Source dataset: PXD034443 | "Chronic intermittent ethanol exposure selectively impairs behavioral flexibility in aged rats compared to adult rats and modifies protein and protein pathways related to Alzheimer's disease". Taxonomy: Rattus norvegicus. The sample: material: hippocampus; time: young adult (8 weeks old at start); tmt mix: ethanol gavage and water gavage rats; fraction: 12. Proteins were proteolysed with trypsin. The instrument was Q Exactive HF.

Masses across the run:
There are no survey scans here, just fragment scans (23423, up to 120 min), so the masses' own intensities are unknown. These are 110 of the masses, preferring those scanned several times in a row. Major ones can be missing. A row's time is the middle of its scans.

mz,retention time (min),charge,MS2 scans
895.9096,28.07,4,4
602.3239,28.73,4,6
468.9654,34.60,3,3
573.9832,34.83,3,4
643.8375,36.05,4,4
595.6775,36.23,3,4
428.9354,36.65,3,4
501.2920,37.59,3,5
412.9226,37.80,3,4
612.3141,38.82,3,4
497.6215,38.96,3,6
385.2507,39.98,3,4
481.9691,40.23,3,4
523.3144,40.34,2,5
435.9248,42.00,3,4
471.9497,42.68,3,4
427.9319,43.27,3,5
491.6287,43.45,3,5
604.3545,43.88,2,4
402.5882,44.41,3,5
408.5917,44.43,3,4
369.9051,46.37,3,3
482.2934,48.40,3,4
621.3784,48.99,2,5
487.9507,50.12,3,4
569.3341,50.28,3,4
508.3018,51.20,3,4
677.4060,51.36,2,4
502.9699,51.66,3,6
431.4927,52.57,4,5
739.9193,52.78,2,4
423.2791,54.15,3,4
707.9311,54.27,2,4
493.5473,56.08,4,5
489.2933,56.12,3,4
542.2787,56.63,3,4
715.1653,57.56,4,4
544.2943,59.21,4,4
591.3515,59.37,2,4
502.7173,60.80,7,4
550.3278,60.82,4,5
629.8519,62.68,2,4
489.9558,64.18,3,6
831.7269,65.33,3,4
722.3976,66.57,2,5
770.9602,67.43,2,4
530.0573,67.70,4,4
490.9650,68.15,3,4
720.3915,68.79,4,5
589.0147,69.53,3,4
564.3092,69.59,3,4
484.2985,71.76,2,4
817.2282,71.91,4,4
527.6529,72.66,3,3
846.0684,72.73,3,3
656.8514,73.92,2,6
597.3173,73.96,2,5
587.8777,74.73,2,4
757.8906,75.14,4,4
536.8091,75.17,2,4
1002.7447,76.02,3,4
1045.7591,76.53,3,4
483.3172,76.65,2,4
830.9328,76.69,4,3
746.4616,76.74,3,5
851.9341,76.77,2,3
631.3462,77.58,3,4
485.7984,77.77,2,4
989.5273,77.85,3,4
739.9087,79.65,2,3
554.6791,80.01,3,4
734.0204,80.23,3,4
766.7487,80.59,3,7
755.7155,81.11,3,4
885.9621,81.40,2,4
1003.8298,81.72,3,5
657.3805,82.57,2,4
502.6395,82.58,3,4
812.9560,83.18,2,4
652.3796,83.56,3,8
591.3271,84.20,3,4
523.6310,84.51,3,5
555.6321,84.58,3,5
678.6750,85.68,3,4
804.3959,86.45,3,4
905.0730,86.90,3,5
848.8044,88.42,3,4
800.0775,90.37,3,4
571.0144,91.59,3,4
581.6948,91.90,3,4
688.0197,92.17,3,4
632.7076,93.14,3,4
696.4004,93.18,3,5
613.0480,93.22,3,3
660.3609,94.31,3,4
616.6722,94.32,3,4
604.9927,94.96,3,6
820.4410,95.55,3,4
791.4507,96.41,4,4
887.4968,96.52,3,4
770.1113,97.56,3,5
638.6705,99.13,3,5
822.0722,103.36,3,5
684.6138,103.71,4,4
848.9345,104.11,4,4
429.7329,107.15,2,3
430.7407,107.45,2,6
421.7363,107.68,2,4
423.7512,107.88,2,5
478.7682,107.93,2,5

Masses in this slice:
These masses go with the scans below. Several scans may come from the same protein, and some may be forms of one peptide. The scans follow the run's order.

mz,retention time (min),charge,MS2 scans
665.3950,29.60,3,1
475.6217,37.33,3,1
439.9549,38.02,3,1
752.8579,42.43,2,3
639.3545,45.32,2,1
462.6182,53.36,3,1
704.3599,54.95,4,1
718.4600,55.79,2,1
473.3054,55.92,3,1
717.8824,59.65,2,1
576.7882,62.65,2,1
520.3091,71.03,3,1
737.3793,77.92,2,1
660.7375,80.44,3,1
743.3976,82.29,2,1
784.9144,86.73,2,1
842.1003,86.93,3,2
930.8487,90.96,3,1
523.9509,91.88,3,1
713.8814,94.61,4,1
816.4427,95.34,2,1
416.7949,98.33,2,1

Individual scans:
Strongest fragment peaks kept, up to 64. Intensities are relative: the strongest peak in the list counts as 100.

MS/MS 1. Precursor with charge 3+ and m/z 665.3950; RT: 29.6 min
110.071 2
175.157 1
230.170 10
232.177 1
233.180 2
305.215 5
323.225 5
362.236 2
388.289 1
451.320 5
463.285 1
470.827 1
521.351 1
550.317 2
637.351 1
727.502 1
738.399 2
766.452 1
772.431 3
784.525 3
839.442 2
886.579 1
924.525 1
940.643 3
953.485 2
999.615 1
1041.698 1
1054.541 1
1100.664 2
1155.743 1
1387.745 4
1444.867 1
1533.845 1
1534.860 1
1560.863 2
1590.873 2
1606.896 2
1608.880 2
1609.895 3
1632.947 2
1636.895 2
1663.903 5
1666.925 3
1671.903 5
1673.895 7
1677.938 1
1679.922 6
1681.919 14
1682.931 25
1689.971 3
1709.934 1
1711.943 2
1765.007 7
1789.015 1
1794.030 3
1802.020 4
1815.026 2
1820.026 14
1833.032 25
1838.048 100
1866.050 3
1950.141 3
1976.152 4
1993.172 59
ID: (+304.21)-GTSSTTNTGK(+304.21)K(+304.21) - very likely
Explained peaks: 451.320 (y1+), 940.643 (y3+), 470.827 (y3++), 1041.698 (y4+), 521.351 (y4++), 1155.743 (y5+), 1444.867 (y8+), 766.452 (y9++), 1632.947 (y10+), 362.236 (b1+), 463.285 (b2+), 550.317 (b3+), 637.351 (b4+), 738.399 (b5+), 839.442 (b6+), 953.485 (b7+), 1054.541 (b8+), 772.431 (b10++), 305.215 (tag ion)

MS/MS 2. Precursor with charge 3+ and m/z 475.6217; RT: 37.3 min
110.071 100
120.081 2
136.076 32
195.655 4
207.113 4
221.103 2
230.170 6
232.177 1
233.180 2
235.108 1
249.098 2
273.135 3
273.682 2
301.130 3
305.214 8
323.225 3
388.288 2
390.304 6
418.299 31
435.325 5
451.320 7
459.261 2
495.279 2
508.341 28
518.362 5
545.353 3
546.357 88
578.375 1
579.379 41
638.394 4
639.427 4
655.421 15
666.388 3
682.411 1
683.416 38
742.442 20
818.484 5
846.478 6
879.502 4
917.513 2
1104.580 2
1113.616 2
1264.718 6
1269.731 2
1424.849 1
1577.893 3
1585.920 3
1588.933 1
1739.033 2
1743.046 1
ID: (+304.21)-IQHYAGK(+304.21) - near certain
Explained peaks: 451.320 (y1+), 508.341 (y2+), 579.379 (y3+), 742.442 (y4+), 879.502 (y5+), 418.299 (b1+), 546.357 (b2+), 683.416 (b3+), 846.478 (b4+), 917.513 (b5+), 459.261 (b5++), 666.388 (b3-NH3+), 390.304 (a1+), 518.362 (a2+), 655.421 (a3+), 818.484 (a4+), 1424.849 (precursor+), 207.113 (internal-YA-CO), 235.108 (internal-YA), 273.135 (internal-HY-CO), 301.130 (internal-HY), 110.071 (imm H), 136.076 (imm Y), 305.214 (tag ion)

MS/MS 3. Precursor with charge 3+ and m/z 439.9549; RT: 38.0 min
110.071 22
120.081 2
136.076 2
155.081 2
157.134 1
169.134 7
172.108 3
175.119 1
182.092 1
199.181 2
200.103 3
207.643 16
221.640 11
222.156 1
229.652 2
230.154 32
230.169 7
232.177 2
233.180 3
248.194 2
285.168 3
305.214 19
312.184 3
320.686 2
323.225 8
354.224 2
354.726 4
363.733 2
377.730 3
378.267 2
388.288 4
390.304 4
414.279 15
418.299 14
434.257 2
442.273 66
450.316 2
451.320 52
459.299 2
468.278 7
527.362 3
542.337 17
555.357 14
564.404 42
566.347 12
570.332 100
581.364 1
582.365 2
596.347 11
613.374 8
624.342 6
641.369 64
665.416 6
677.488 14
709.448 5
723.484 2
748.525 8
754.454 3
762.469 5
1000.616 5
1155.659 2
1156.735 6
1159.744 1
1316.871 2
ID: (+304.21)-AGHALIK(+304.21) - very likely
Explained peaks: 451.320 (y1+), 564.404 (y2+), 677.488 (y3+), 748.525 (y4+), 570.332 (b3+), 641.369 (b4+), 754.454 (b5+), 377.730 (b5++), 312.184 (b4-H2O++), 542.337 (a3+), 613.374 (a4+), 110.071 (imm H), 305.214 (tag ion)

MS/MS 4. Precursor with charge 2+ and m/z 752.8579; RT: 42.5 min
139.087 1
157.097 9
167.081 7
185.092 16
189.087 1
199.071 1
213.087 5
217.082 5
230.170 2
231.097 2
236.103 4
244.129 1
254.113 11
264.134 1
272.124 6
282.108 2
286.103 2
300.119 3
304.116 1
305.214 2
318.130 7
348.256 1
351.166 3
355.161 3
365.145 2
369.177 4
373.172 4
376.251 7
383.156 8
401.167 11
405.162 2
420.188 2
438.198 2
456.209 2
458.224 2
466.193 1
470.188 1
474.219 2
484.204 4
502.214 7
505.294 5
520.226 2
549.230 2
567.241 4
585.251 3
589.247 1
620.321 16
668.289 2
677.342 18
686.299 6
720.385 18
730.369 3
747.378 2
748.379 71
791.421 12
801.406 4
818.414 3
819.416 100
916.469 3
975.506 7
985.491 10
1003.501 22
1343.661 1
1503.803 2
ID: none found

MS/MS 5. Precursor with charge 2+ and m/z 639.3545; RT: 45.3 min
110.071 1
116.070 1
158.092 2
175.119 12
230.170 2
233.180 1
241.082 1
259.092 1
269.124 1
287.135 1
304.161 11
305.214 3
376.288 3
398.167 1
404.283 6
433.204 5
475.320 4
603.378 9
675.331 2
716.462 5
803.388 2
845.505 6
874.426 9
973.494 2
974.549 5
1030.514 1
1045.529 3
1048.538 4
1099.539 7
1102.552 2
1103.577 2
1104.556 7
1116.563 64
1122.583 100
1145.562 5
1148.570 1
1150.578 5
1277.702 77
ID: (+304.21)-VAQLEEER - near certain
Explained peaks: 175.119 (y1+), 304.161 (y2+), 433.204 (y3+), 675.331 (y5+), 803.388 (y6+), 874.426 (y7+), 404.283 (b1+), 475.320 (b2+), 603.378 (b3+), 716.462 (b4+), 845.505 (b5+), 974.549 (b6+), 158.092 (y1-NH3+), 287.135 (y2-NH3+), 376.288 (a1+), 1277.702 (precursor+), 305.214 (tag ion)

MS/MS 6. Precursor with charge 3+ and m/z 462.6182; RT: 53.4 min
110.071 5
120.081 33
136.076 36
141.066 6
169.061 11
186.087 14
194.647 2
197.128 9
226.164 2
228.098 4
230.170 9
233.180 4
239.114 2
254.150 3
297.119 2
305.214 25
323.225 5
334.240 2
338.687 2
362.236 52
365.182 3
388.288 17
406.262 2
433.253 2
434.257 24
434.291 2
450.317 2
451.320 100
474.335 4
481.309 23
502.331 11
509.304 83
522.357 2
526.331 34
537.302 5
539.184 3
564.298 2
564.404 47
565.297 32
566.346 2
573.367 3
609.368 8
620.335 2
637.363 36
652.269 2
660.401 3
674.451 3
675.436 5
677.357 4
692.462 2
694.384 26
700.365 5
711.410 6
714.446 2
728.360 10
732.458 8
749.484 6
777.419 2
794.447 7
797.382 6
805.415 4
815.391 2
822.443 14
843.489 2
ID: (+304.21)-GFQGQLK(+304.21) - near certain
Explained peaks: 451.320 (y1+), 226.164 (y1++), 564.404 (y2+), 692.462 (y3+), 749.484 (y4+), 362.236 (b1+), 509.304 (b2+), 637.363 (b3+), 694.384 (b4+), 822.443 (b5+), 434.291 (y1-NH3+), 674.451 (y3-H2O+), 675.436 (y3-NH3+), 732.458 (y4-NH3+), 620.335 (b3-NH3+), 677.357 (b4-NH3+), 805.415 (b5-NH3+), 334.240 (a1+), 481.309 (a2+), 609.368 (a3+), 794.447 (a5+), 186.087 (internal-QG), 120.081 (imm F), 305.214 (tag ion)

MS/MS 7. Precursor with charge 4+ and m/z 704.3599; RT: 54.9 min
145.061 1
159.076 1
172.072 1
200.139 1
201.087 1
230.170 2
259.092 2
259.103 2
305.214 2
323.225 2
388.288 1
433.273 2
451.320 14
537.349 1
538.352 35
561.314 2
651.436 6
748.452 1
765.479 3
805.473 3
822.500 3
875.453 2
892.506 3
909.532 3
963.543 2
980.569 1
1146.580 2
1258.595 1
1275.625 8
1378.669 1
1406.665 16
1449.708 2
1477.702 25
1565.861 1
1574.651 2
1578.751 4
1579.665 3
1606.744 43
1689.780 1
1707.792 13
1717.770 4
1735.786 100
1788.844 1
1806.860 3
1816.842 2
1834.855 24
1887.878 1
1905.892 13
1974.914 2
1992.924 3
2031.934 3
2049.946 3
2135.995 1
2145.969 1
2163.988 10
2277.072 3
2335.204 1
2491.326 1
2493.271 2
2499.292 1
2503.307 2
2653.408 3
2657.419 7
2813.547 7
ID: (+304.21)-QAQQDRDEMAEEVASGNLSK(+304.21) - near certain
Explained peaks: 451.320 (y1+), 538.352 (y2+), 651.436 (y3+), 765.479 (y4+), 822.500 (y5+), 909.532 (y6+), 980.569 (y7+), 433.273 (b1+), 875.453 (b5+), 1146.580 (b7+), 1275.625 (b8+), 1406.665 (b9+), 1477.702 (b10+), 1606.744 (b11+), 1735.786 (b12+), 1834.855 (b13+), 1905.892 (b14+), 1992.924 (b15+), 2049.946 (b16+), 2163.988 (b17+), 2277.072 (b18+), 748.452 (y4-NH3+), 805.473 (y5-NH3+), 892.506 (y6-NH3+), 963.543 (y7-NH3+), 1258.595 (b8-NH3+), 1717.770 (b12-H2O+), 1816.842 (b13-H2O+), 1887.878 (b14-H2O+), 1974.914 (b15-H2O+), 2031.934 (b16-H2O+), 2145.969 (b17-H2O+), 1378.669 (a9+), 1449.708 (a10+), 1578.751 (a11+), 1707.792 (a12+), 1806.860 (a13+), 2135.995 (a17+), 145.061 (internal-SG), 159.076 (internal-AS), 172.072 (internal-GN), 201.087 (internal-AE), 259.092 (internal-EE), 259.103 (internal-SGN), 305.214 (tag ion)

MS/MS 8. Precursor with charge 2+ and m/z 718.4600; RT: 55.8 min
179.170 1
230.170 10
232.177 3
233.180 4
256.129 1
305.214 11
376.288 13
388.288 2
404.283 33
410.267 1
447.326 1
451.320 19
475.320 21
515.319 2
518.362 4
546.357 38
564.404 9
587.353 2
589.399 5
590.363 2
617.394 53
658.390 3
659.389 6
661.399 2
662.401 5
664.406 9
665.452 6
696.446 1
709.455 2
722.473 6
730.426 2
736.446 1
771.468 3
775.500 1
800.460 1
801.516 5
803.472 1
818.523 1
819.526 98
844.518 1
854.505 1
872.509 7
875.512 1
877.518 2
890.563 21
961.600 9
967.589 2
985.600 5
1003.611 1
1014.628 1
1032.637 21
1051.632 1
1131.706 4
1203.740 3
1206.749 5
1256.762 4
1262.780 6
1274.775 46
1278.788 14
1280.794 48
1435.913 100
ID: (+304.21)-VAAAPGTLK(+304.21) - near certain
Explained peaks: 451.320 (y1+), 564.404 (y2+), 665.452 (y3+), 722.473 (y4+), 819.526 (y5+), 410.267 (y5++), 890.563 (y6+), 961.600 (y7+), 1032.637 (y8+), 404.283 (b1+), 475.320 (b2+), 546.357 (b3+), 617.394 (b4+), 771.468 (b6+), 872.509 (b7+), 985.600 (b8+), 801.516 (y5-H2O+), 1014.628 (y8-H2O+), 854.505 (b7-H2O+), 967.589 (b8-H2O+), 376.288 (a1+), 447.326 (a2+), 518.362 (a3+), 589.399 (a4+), 844.518 (a7+), 709.455 (precursor-H2O++), 1435.913 (precursor+), 256.129 (internal-PGT), 305.214 (tag ion)

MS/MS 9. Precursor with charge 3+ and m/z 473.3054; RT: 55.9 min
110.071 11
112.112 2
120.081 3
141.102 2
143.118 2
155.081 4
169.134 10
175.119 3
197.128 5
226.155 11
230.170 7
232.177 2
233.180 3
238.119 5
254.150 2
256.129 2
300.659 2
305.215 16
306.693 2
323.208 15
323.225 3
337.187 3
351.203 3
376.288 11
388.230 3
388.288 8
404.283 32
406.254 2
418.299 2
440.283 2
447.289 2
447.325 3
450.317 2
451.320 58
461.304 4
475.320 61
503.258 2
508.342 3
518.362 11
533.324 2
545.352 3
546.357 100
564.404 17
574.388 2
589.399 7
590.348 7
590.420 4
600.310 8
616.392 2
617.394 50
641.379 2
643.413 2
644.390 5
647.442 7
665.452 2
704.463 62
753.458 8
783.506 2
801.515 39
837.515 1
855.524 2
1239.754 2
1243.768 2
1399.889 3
Relative to scan 8, the neutral mass is about 18.01 Da lighter. Shared peaks include that scan's b1+, b2+, b3+, b4+, y1+ and y2+. Shifted by that mass: that scan's y3+ to 647.442, y4+ to 704.463, y5+ to 801.515.
ID: (+304.21)-VAAAPGT(-18.01)LK(+304.21) - toss-up
Explained peaks: 451.320 (y1+), 564.404 (y2+), 647.442 (y3+), 704.463 (y4+), 801.515 (y5+), 404.283 (b1+), 475.320 (b2+), 546.357 (b3+), 617.394 (b4+), 783.506 (y5-H2O+), 855.524 (y6-NH3+), 753.458 (b6-H2O+), 376.288 (a1+), 447.325 (a2+), 518.362 (a3+), 589.399 (a4+), 155.081 (internal-PG), 169.134 (internal-T(-18.01)L-CO), 197.128 (internal-T(-18.01)L), 238.119 (internal-PGT(-18.01)), 254.150 (internal-GT(-18.01)L), 351.203 (internal-PGT(-18.01)L), 305.215 (tag ion)

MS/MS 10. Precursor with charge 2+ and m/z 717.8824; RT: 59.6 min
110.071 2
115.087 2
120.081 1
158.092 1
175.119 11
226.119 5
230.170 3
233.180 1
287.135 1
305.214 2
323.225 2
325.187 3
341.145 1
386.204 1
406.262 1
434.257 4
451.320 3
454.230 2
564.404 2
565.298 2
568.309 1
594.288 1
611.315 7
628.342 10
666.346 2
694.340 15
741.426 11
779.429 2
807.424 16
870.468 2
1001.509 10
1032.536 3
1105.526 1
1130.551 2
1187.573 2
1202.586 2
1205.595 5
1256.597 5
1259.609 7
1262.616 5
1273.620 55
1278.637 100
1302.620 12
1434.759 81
ID: (+304.21)-EMEIPQVER - near certain
Explained peaks: 175.119 (y1+), 628.342 (y5+), 741.426 (y6+), 870.468 (y7+), 1001.509 (y8+), 434.257 (b1+), 565.298 (b2+), 694.340 (b3+), 807.424 (b4+), 1032.536 (b6+), 158.092 (y1-NH3+), 287.135 (y2-NH3+), 386.204 (y3-NH3+), 611.315 (y5-NH3+), 406.262 (a1+), 666.346 (a3+), 779.429 (a4+), 1434.759 (precursor+), 325.187 (internal-PQV), 454.230 (internal-PQVE), 305.214 (tag ion)

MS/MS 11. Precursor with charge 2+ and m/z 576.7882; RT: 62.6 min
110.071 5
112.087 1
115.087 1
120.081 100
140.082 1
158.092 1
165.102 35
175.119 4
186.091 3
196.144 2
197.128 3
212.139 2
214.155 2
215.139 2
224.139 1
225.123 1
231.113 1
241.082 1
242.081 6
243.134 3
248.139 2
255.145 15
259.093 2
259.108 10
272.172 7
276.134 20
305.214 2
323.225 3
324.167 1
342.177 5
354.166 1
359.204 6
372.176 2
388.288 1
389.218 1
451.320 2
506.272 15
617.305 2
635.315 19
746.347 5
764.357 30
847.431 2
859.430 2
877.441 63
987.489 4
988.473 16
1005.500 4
ID: not identified

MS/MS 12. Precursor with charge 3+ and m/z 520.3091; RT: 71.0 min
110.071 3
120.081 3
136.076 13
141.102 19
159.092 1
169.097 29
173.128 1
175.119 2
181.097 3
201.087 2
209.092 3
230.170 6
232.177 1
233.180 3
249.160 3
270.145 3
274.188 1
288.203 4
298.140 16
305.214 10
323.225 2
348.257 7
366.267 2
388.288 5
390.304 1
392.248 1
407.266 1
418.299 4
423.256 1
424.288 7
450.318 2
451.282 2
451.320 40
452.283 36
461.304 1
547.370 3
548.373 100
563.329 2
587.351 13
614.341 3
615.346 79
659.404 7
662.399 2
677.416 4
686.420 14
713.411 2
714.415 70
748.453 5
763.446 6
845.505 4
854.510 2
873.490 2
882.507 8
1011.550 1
ID: (+304.21)-FYVPAEPK(+304.21) - near certain
Explained peaks: 451.320 (y1+), 548.373 (y2+), 677.416 (y3+), 748.453 (y4+), 845.505 (y5+), 423.256 (y5++), 452.283 (b1+), 615.346 (b2+), 714.415 (b3+), 882.507 (b5+), 1011.550 (b6+), 659.404 (y3-H2O+), 424.288 (a1+), 587.351 (a2+), 686.420 (a3+), 854.510 (a5+), 141.102 (internal-PA-CO), 169.097 (internal-PA), 201.087 (internal-AE), 298.140 (internal-PAE), 120.081 (imm F), 136.076 (imm Y), 305.214 (tag ion)

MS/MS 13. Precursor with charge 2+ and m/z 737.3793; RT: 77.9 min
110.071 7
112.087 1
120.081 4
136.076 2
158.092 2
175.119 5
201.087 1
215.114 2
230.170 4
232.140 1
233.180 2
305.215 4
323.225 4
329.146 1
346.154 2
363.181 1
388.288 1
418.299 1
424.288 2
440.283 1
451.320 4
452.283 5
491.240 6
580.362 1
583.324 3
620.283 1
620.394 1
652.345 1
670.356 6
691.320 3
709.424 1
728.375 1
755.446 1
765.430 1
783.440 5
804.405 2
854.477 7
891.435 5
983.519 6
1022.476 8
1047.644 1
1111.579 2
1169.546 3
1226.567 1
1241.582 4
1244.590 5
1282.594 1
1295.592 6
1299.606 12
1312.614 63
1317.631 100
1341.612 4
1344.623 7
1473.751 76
ID: (+304.21)-FMSIAEQMGR - near certain
Explained peaks: 175.119 (y1+), 232.140 (y2+), 363.181 (y3+), 491.240 (y4+), 620.283 (y5+), 691.320 (y6+), 804.405 (y7+), 891.435 (y8+), 1022.476 (y9+), 452.283 (b1+), 583.324 (b2+), 670.356 (b3+), 783.440 (b4+), 854.477 (b5+), 983.519 (b6+), 1111.579 (b7+), 158.092 (y1-NH3+), 215.114 (y2-NH3+), 346.154 (y3-NH3+), 652.345 (b3-H2O+), 765.430 (b4-H2O+), 424.288 (a1+), 755.446 (a4+), 728.375 (precursor-H2O++), 1473.751 (precursor+), 329.146 (internal-AEQ), 112.087 (imm R-NH3), 120.081 (imm F), 305.215 (tag ion)

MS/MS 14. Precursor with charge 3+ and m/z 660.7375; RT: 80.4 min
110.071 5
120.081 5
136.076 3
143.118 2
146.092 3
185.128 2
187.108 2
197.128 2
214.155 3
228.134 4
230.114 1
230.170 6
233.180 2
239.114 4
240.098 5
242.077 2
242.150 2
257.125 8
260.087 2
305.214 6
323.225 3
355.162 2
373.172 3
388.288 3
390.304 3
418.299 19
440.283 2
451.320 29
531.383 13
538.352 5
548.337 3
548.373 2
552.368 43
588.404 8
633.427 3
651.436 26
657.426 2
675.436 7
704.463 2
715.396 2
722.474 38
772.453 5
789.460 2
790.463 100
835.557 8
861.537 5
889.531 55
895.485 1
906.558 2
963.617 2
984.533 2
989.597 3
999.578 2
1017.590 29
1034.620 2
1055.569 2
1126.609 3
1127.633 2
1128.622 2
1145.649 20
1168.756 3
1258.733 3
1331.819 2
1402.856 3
ID: (+304.21)-ILGSDVQQIAVTK(+304.21) - near certain
Explained peaks: 451.320 (y1+), 552.368 (y2+), 651.436 (y3+), 722.474 (y4+), 835.557 (y5+), 963.617 (y6+), 418.299 (b1+), 531.383 (b2+), 588.404 (b3+), 675.436 (b4+), 790.463 (b5+), 889.531 (b6+), 1017.590 (b7+), 1145.649 (b8+), 1258.733 (b9+), 633.427 (y3-H2O+), 704.463 (y4-H2O+), 657.426 (b4-H2O+), 772.453 (b5-H2O+), 999.578 (b7-H2O+), 1127.633 (b8-H2O+), 1128.622 (b8-NH3+), 390.304 (a1+), 861.537 (a6+), 989.597 (a7+), 185.128 (internal-IA), 214.155 (internal-QI-CO), 228.134 (internal-VQ), 242.077 (internal-GSD-H2O), 242.150 (internal-QI), 257.125 (internal-QQ), 260.087 (internal-GSD), 373.172 (internal-LGSD), 305.214 (tag ion)

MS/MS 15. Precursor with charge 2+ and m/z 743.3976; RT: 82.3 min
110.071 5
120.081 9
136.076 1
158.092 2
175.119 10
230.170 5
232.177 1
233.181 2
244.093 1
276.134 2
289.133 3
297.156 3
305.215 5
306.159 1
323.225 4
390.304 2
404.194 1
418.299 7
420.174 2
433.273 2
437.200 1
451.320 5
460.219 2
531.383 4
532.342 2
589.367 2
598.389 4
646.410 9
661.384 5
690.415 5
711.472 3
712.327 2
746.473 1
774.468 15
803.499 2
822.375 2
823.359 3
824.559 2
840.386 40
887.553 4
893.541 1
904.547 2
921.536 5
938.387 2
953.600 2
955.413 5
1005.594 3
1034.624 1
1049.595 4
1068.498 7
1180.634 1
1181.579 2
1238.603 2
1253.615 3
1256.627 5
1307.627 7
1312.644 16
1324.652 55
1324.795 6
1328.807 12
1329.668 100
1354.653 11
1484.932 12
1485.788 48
ID: (+304.21)-LIDQFQMMR - near certain
Explained peaks: 175.119 (y1+), 306.159 (y2+), 437.200 (y3+), 712.327 (y5+), 840.386 (y6+), 955.413 (y7+), 1068.498 (y8+), 418.299 (b1+), 531.383 (b2+), 646.410 (b3+), 774.468 (b4+), 921.536 (b5+), 1049.595 (b6+), 1180.634 (b7+), 158.092 (y1-NH3+), 289.133 (y2-NH3+), 420.174 (y3-NH3+), 823.359 (y6-NH3+), 938.387 (y7-NH3+), 390.304 (a1+), 746.473 (a4+), 893.541 (a5+), 1485.788 (precursor+), 404.194 (internal-QFQ), 120.081 (imm F), 305.215 (tag ion)

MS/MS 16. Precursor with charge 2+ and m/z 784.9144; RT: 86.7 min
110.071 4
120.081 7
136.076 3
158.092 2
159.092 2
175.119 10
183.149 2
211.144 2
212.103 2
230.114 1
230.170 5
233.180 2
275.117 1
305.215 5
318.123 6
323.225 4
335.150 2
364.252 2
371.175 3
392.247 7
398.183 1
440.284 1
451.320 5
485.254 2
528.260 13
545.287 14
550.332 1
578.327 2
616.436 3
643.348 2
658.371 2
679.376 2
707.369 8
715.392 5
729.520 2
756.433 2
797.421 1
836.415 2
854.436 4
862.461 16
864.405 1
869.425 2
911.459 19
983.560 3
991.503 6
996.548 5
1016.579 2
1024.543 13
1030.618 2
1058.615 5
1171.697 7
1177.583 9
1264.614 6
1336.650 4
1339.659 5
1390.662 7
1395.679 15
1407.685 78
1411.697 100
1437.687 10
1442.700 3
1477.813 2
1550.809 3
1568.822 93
ID: (+304.21)-SWEFGIPLC(+57.02)R - near certain
Explained peaks: 175.119 (y1+), 335.150 (y2+), 545.287 (y4+), 658.371 (y5+), 715.392 (y6+), 862.461 (y7+), 991.503 (y8+), 1177.583 (y9+), 392.247 (b1+), 578.327 (b2+), 707.369 (b3+), 854.436 (b4+), 911.459 (b5+), 1024.543 (b6+), 158.092 (y1-NH3+), 318.123 (y2-NH3+), 528.260 (y4-NH3+), 364.252 (a1+), 550.332 (a2+), 679.376 (a3+), 996.548 (a6+), 1568.822 (precursor+), 371.175 (internal-PLC(+57.02)), 120.081 (imm F), 159.092 (imm W), 305.215 (tag ion)

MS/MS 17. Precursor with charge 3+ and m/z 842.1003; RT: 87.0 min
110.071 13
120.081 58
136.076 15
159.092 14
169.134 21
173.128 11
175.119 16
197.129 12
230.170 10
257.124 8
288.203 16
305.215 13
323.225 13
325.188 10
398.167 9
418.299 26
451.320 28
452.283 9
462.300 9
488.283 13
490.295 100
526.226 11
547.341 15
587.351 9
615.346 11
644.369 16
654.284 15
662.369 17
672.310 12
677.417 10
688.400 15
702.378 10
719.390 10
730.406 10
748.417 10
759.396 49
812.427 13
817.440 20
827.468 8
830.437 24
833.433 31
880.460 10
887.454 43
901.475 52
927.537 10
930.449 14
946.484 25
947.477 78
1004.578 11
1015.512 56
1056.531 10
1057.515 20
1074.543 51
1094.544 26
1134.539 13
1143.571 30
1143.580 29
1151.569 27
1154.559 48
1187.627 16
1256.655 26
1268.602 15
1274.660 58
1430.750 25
ID: (+304.21)-IEDGNNFGVSIQEETVAELR - near certain
Explained peaks: 175.119 (y1+), 288.203 (y2+), 488.283 (y4+), 587.351 (y5+), 688.400 (y6+), 817.440 (y7+), 946.484 (y8+), 1074.543 (y9+), 1187.627 (y10+), 1274.660 (y11+), 1430.750 (y13+), 418.299 (b1+), 547.341 (b2+), 662.369 (b3+), 719.390 (b4+), 833.433 (b5+), 947.477 (b6+), 1094.544 (b7+), 1151.569 (b8+), 1056.531 (y9-H2O+), 1057.515 (y9-NH3+), 1256.655 (y11-H2O+), 930.449 (b6-NH3+), 1134.539 (b8-NH3+), 120.081 (imm F), 305.215 (tag ion)

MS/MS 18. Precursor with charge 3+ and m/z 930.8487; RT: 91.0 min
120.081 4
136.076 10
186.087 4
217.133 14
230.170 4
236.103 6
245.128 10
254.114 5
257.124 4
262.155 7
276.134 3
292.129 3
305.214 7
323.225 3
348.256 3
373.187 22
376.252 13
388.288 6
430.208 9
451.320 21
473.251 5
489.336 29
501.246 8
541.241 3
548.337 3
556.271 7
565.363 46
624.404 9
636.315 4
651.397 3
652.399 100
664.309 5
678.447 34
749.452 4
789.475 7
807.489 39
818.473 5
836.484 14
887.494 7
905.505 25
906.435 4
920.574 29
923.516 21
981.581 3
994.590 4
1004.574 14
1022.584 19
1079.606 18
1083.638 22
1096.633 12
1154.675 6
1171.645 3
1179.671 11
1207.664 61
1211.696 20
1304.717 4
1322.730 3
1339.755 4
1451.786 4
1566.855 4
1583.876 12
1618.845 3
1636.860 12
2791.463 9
ID: (+304.21)-ALYPSSVGQPFQGAYLEINK(+304.21) - near certain
Explained peaks: 451.320 (y1+), 565.363 (y2+), 678.447 (y3+), 807.489 (y4+), 920.574 (y5+), 1083.638 (y6+), 1154.675 (y7+), 1211.696 (y8+), 1339.755 (y9+), 1583.876 (y11+), 376.252 (b1+), 489.336 (b2+), 652.399 (b3+), 749.452 (b4+), 836.484 (b5+), 923.516 (b6+), 1022.584 (b7+), 1079.606 (b8+), 1207.664 (b9+), 1304.717 (b10+), 1451.786 (b11+), 1636.860 (b13+), 548.337 (y2-NH3+), 789.475 (y4-H2O+), 1322.730 (y9-NH3+), 1566.855 (y11-NH3+), 818.473 (b5-H2O+), 905.505 (b6-H2O+), 1004.574 (b7-H2O+), 1618.845 (b13-H2O+), 348.256 (a1+), 624.404 (a3+), 994.590 (a7+), 1179.671 (a9+), 186.087 (internal-GQ), 217.133 (internal-PF-CO), 245.128 (internal-PF), 257.124 (internal-QGA), 276.134 (internal-FQ), 292.129 (internal-GAY), 373.187 (internal-QPF), 430.208 (internal-GQPF), 501.246 (internal-QPFQ), 556.271 (internal-PSSVGQ), 664.309 (internal-PFQGAY), 120.081 (imm F), 136.076 (imm Y), 305.214 (tag ion)

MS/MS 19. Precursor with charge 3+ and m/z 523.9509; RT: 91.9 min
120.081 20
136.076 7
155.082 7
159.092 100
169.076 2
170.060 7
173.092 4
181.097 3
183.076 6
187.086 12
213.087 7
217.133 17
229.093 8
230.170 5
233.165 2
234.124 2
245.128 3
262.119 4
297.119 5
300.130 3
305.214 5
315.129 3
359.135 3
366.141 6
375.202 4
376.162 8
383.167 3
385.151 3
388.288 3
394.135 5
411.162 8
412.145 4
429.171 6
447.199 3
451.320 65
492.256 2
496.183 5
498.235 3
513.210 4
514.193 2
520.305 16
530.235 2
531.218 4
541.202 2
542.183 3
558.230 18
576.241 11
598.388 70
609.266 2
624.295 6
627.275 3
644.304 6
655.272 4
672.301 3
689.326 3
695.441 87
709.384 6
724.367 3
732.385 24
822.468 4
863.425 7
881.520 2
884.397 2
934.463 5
ID: EANNFLWPFK(+304.21) - near certain
Explained peaks: 451.320 (y1+), 598.388 (y2+), 695.441 (y3+), 881.520 (y4+), 315.129 (b3+), 429.171 (b4+), 576.241 (b5+), 689.326 (b6+), 183.076 (b2-H2O+), 297.119 (b3-H2O+), 411.162 (b4-H2O+), 412.145 (b4-NH3+), 558.230 (b5-H2O+), 672.301 (b6-NH3+), 173.092 (a2+), 217.133 (internal-PF-CO), 229.093 (internal-NN), 234.124 (internal-NF-CO), 245.128 (internal-PF), 262.119 (internal-NF), 300.130 (internal-ANN), 375.202 (internal-NFL), 376.162 (internal-NNF), 447.199 (internal-ANNF), 120.081 (imm F), 159.092 (imm W), 305.214 (tag ion)

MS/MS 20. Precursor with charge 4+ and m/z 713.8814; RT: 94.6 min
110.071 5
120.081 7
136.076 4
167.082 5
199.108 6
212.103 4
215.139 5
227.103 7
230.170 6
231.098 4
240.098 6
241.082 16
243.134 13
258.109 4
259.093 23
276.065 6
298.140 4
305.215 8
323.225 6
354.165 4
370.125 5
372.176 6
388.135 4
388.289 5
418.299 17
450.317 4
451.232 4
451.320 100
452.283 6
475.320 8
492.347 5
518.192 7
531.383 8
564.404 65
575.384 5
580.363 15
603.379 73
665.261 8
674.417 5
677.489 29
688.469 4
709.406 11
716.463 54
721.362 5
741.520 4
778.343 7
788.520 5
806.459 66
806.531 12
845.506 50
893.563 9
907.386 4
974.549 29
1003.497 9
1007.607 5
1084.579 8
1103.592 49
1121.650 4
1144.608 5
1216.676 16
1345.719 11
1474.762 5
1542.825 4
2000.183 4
ID: (+304.21)-LGQLEEELEEEQNNSELLK(+304.21) - near certain
Explained peaks: 451.320 (y1+), 564.404 (y2+), 677.489 (y3+), 806.531 (y4+), 893.563 (y5+), 1007.607 (y6+), 1121.650 (y7+), 418.299 (b1+), 475.320 (b2+), 603.379 (b3+), 716.463 (b4+), 845.506 (b5+), 974.549 (b6+), 1103.592 (b7+), 1216.676 (b8+), 1345.719 (b9+), 1474.762 (b10+), 788.520 (y4-H2O+), 575.384 (a3+), 688.469 (a4+), 215.139 (internal-LE-CO), 231.098 (internal-EE-CO), 240.098 (internal-EQ-H2O), 241.082 (internal-EE-H2O), 243.134 (internal-LE), 258.109 (internal-EQ), 259.093 (internal-EE), 354.165 (internal-LEE-H2O), 370.125 (internal-EEE-H2O), 372.176 (internal-LEE), 388.135 (internal-EEE), 305.215 (tag ion)

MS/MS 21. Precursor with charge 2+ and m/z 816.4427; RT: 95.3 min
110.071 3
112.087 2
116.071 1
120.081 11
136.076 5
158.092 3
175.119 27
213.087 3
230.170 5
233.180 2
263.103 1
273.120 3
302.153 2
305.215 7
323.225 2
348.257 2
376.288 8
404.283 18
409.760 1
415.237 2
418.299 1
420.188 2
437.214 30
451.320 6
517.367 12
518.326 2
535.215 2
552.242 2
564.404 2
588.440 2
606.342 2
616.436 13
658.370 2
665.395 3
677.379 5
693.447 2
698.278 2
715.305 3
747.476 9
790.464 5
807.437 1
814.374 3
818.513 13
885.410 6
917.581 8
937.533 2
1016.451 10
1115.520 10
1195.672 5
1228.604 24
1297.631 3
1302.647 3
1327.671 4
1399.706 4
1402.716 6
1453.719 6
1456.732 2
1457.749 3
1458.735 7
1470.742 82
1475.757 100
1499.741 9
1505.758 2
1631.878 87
ID: (+304.21)-VLVMAVYDFDR - near certain
Explained peaks: 175.119 (y1+), 437.214 (y3+), 552.242 (y4+), 715.305 (y5+), 814.374 (y6+), 885.410 (y7+), 1016.451 (y8+), 1115.520 (y9+), 1228.604 (y10+), 404.283 (b1+), 517.367 (b2+), 616.436 (b3+), 747.476 (b4+), 818.513 (b5+), 917.581 (b6+), 1195.672 (b8+), 158.092 (y1-NH3+), 273.120 (y2-NH3+), 420.188 (y3-NH3+), 535.215 (y4-NH3+), 698.278 (y5-NH3+), 376.288 (a1+), 588.440 (a3+), 807.437 (precursor-H2O++), 1631.878 (precursor+), 302.153 (internal-VMA), 415.237 (internal-LVMA), 112.087 (imm R-NH3), 120.081 (imm F), 136.076 (imm Y), 305.215 (tag ion)

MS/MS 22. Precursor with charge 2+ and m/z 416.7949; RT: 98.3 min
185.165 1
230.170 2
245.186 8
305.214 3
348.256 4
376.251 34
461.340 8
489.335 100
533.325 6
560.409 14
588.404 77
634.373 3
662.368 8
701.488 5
ID: unknown

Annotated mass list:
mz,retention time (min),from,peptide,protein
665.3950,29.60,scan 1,(+304.21)-GTSSTTNTGK(+304.21)K(+304.21),Plg
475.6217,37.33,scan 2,(+304.21)-IQHYAGK(+304.21),Myo1b
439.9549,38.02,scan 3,(+304.21)-AGHALIK(+304.21),Myo1b
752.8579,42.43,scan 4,not assigned,-
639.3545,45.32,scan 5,(+304.21)-VAQLEEER,Myh14
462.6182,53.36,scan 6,(+304.21)-GFQGQLK(+304.21),Oplah
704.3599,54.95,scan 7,(+304.21)-QAQQDRDEMAEEVASGNLSK(+304.21),Myh14
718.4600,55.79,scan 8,(+304.21)-VAAAPGTLK(+304.21),a variant or close relative of Rpl7
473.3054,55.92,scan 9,(+304.21)-VAAAPGT(-18.01)LK(+304.21) (uncertain),"a variant or close relative of Rpl7, if the peptide is right"
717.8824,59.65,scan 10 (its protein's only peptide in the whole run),(+304.21)-EMEIPQVER,Mfsd6 (rests on one peptide)
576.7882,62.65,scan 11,not assigned,-
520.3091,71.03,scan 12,(+304.21)-FYVPAEPK(+304.21),Rpl7
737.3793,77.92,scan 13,(+304.21)-FMSIAEQMGR,Oplah
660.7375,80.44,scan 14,(+304.21)-ILGSDVQQIAVTK(+304.21),Plg
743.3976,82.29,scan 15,(+304.21)-LIDQFQMMR,Dock3
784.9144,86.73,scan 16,(+304.21)-SWEFGIPLC(+57.02)R,Dock3
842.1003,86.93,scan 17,(+304.21)-IEDGNNFGVSIQEETVAELR,Psme3
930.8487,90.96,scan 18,(+304.21)-ALYPSSVGQPFQGAYLEINK(+304.21),Myo1b
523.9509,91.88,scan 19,EANNFLWPFK(+304.21),Rpl7
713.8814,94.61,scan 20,(+304.21)-LGQLEEELEEEQNNSELLK(+304.21),Myh14
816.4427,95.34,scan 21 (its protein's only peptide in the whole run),(+304.21)-VLVMAVYDFDR,Syt5 (rests on one peptide)
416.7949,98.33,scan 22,not assigned,-

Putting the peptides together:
- Scans 1 and 14: 2 peptides of Plasminogen (Plg, Q01177). These scans cover residues 386-396 and 646-658 of its 812 residues.
- Scans 2, 3 and 18: 3 peptides of Unconventional myosin-Ib (Myo1b, Q05096). These scans cover residues 512-518, 545-551 and 953-972 of its 1136 residues.
- Scans 5, 7 and 20: 3 peptides of Myosin heavy chain 14 (Myh14, A0A8I6A9A3). These scans cover residues 944-951, 1767-1786 and 1800-1818 of its 2041 residues.
- Scans 6 and 13: 2 peptides of 5-oxoprolinase (Oplah, P97608). These scans cover residues 255-261 and 745-754 of its 1288 residues.
- Scans 8, 12 and 19: 3 peptides of Large ribosomal subunit protein uL30 (Rpl7, P05426) or of its close relatives. Scan 9 may belong here too.
- Scans 15 and 16: 2 peptides of Dedicator of cyto-kinesis 3 (Dock3, F1M4N6). These scans cover residues 1306-1315 and 1615-1623 of its 2071 residues.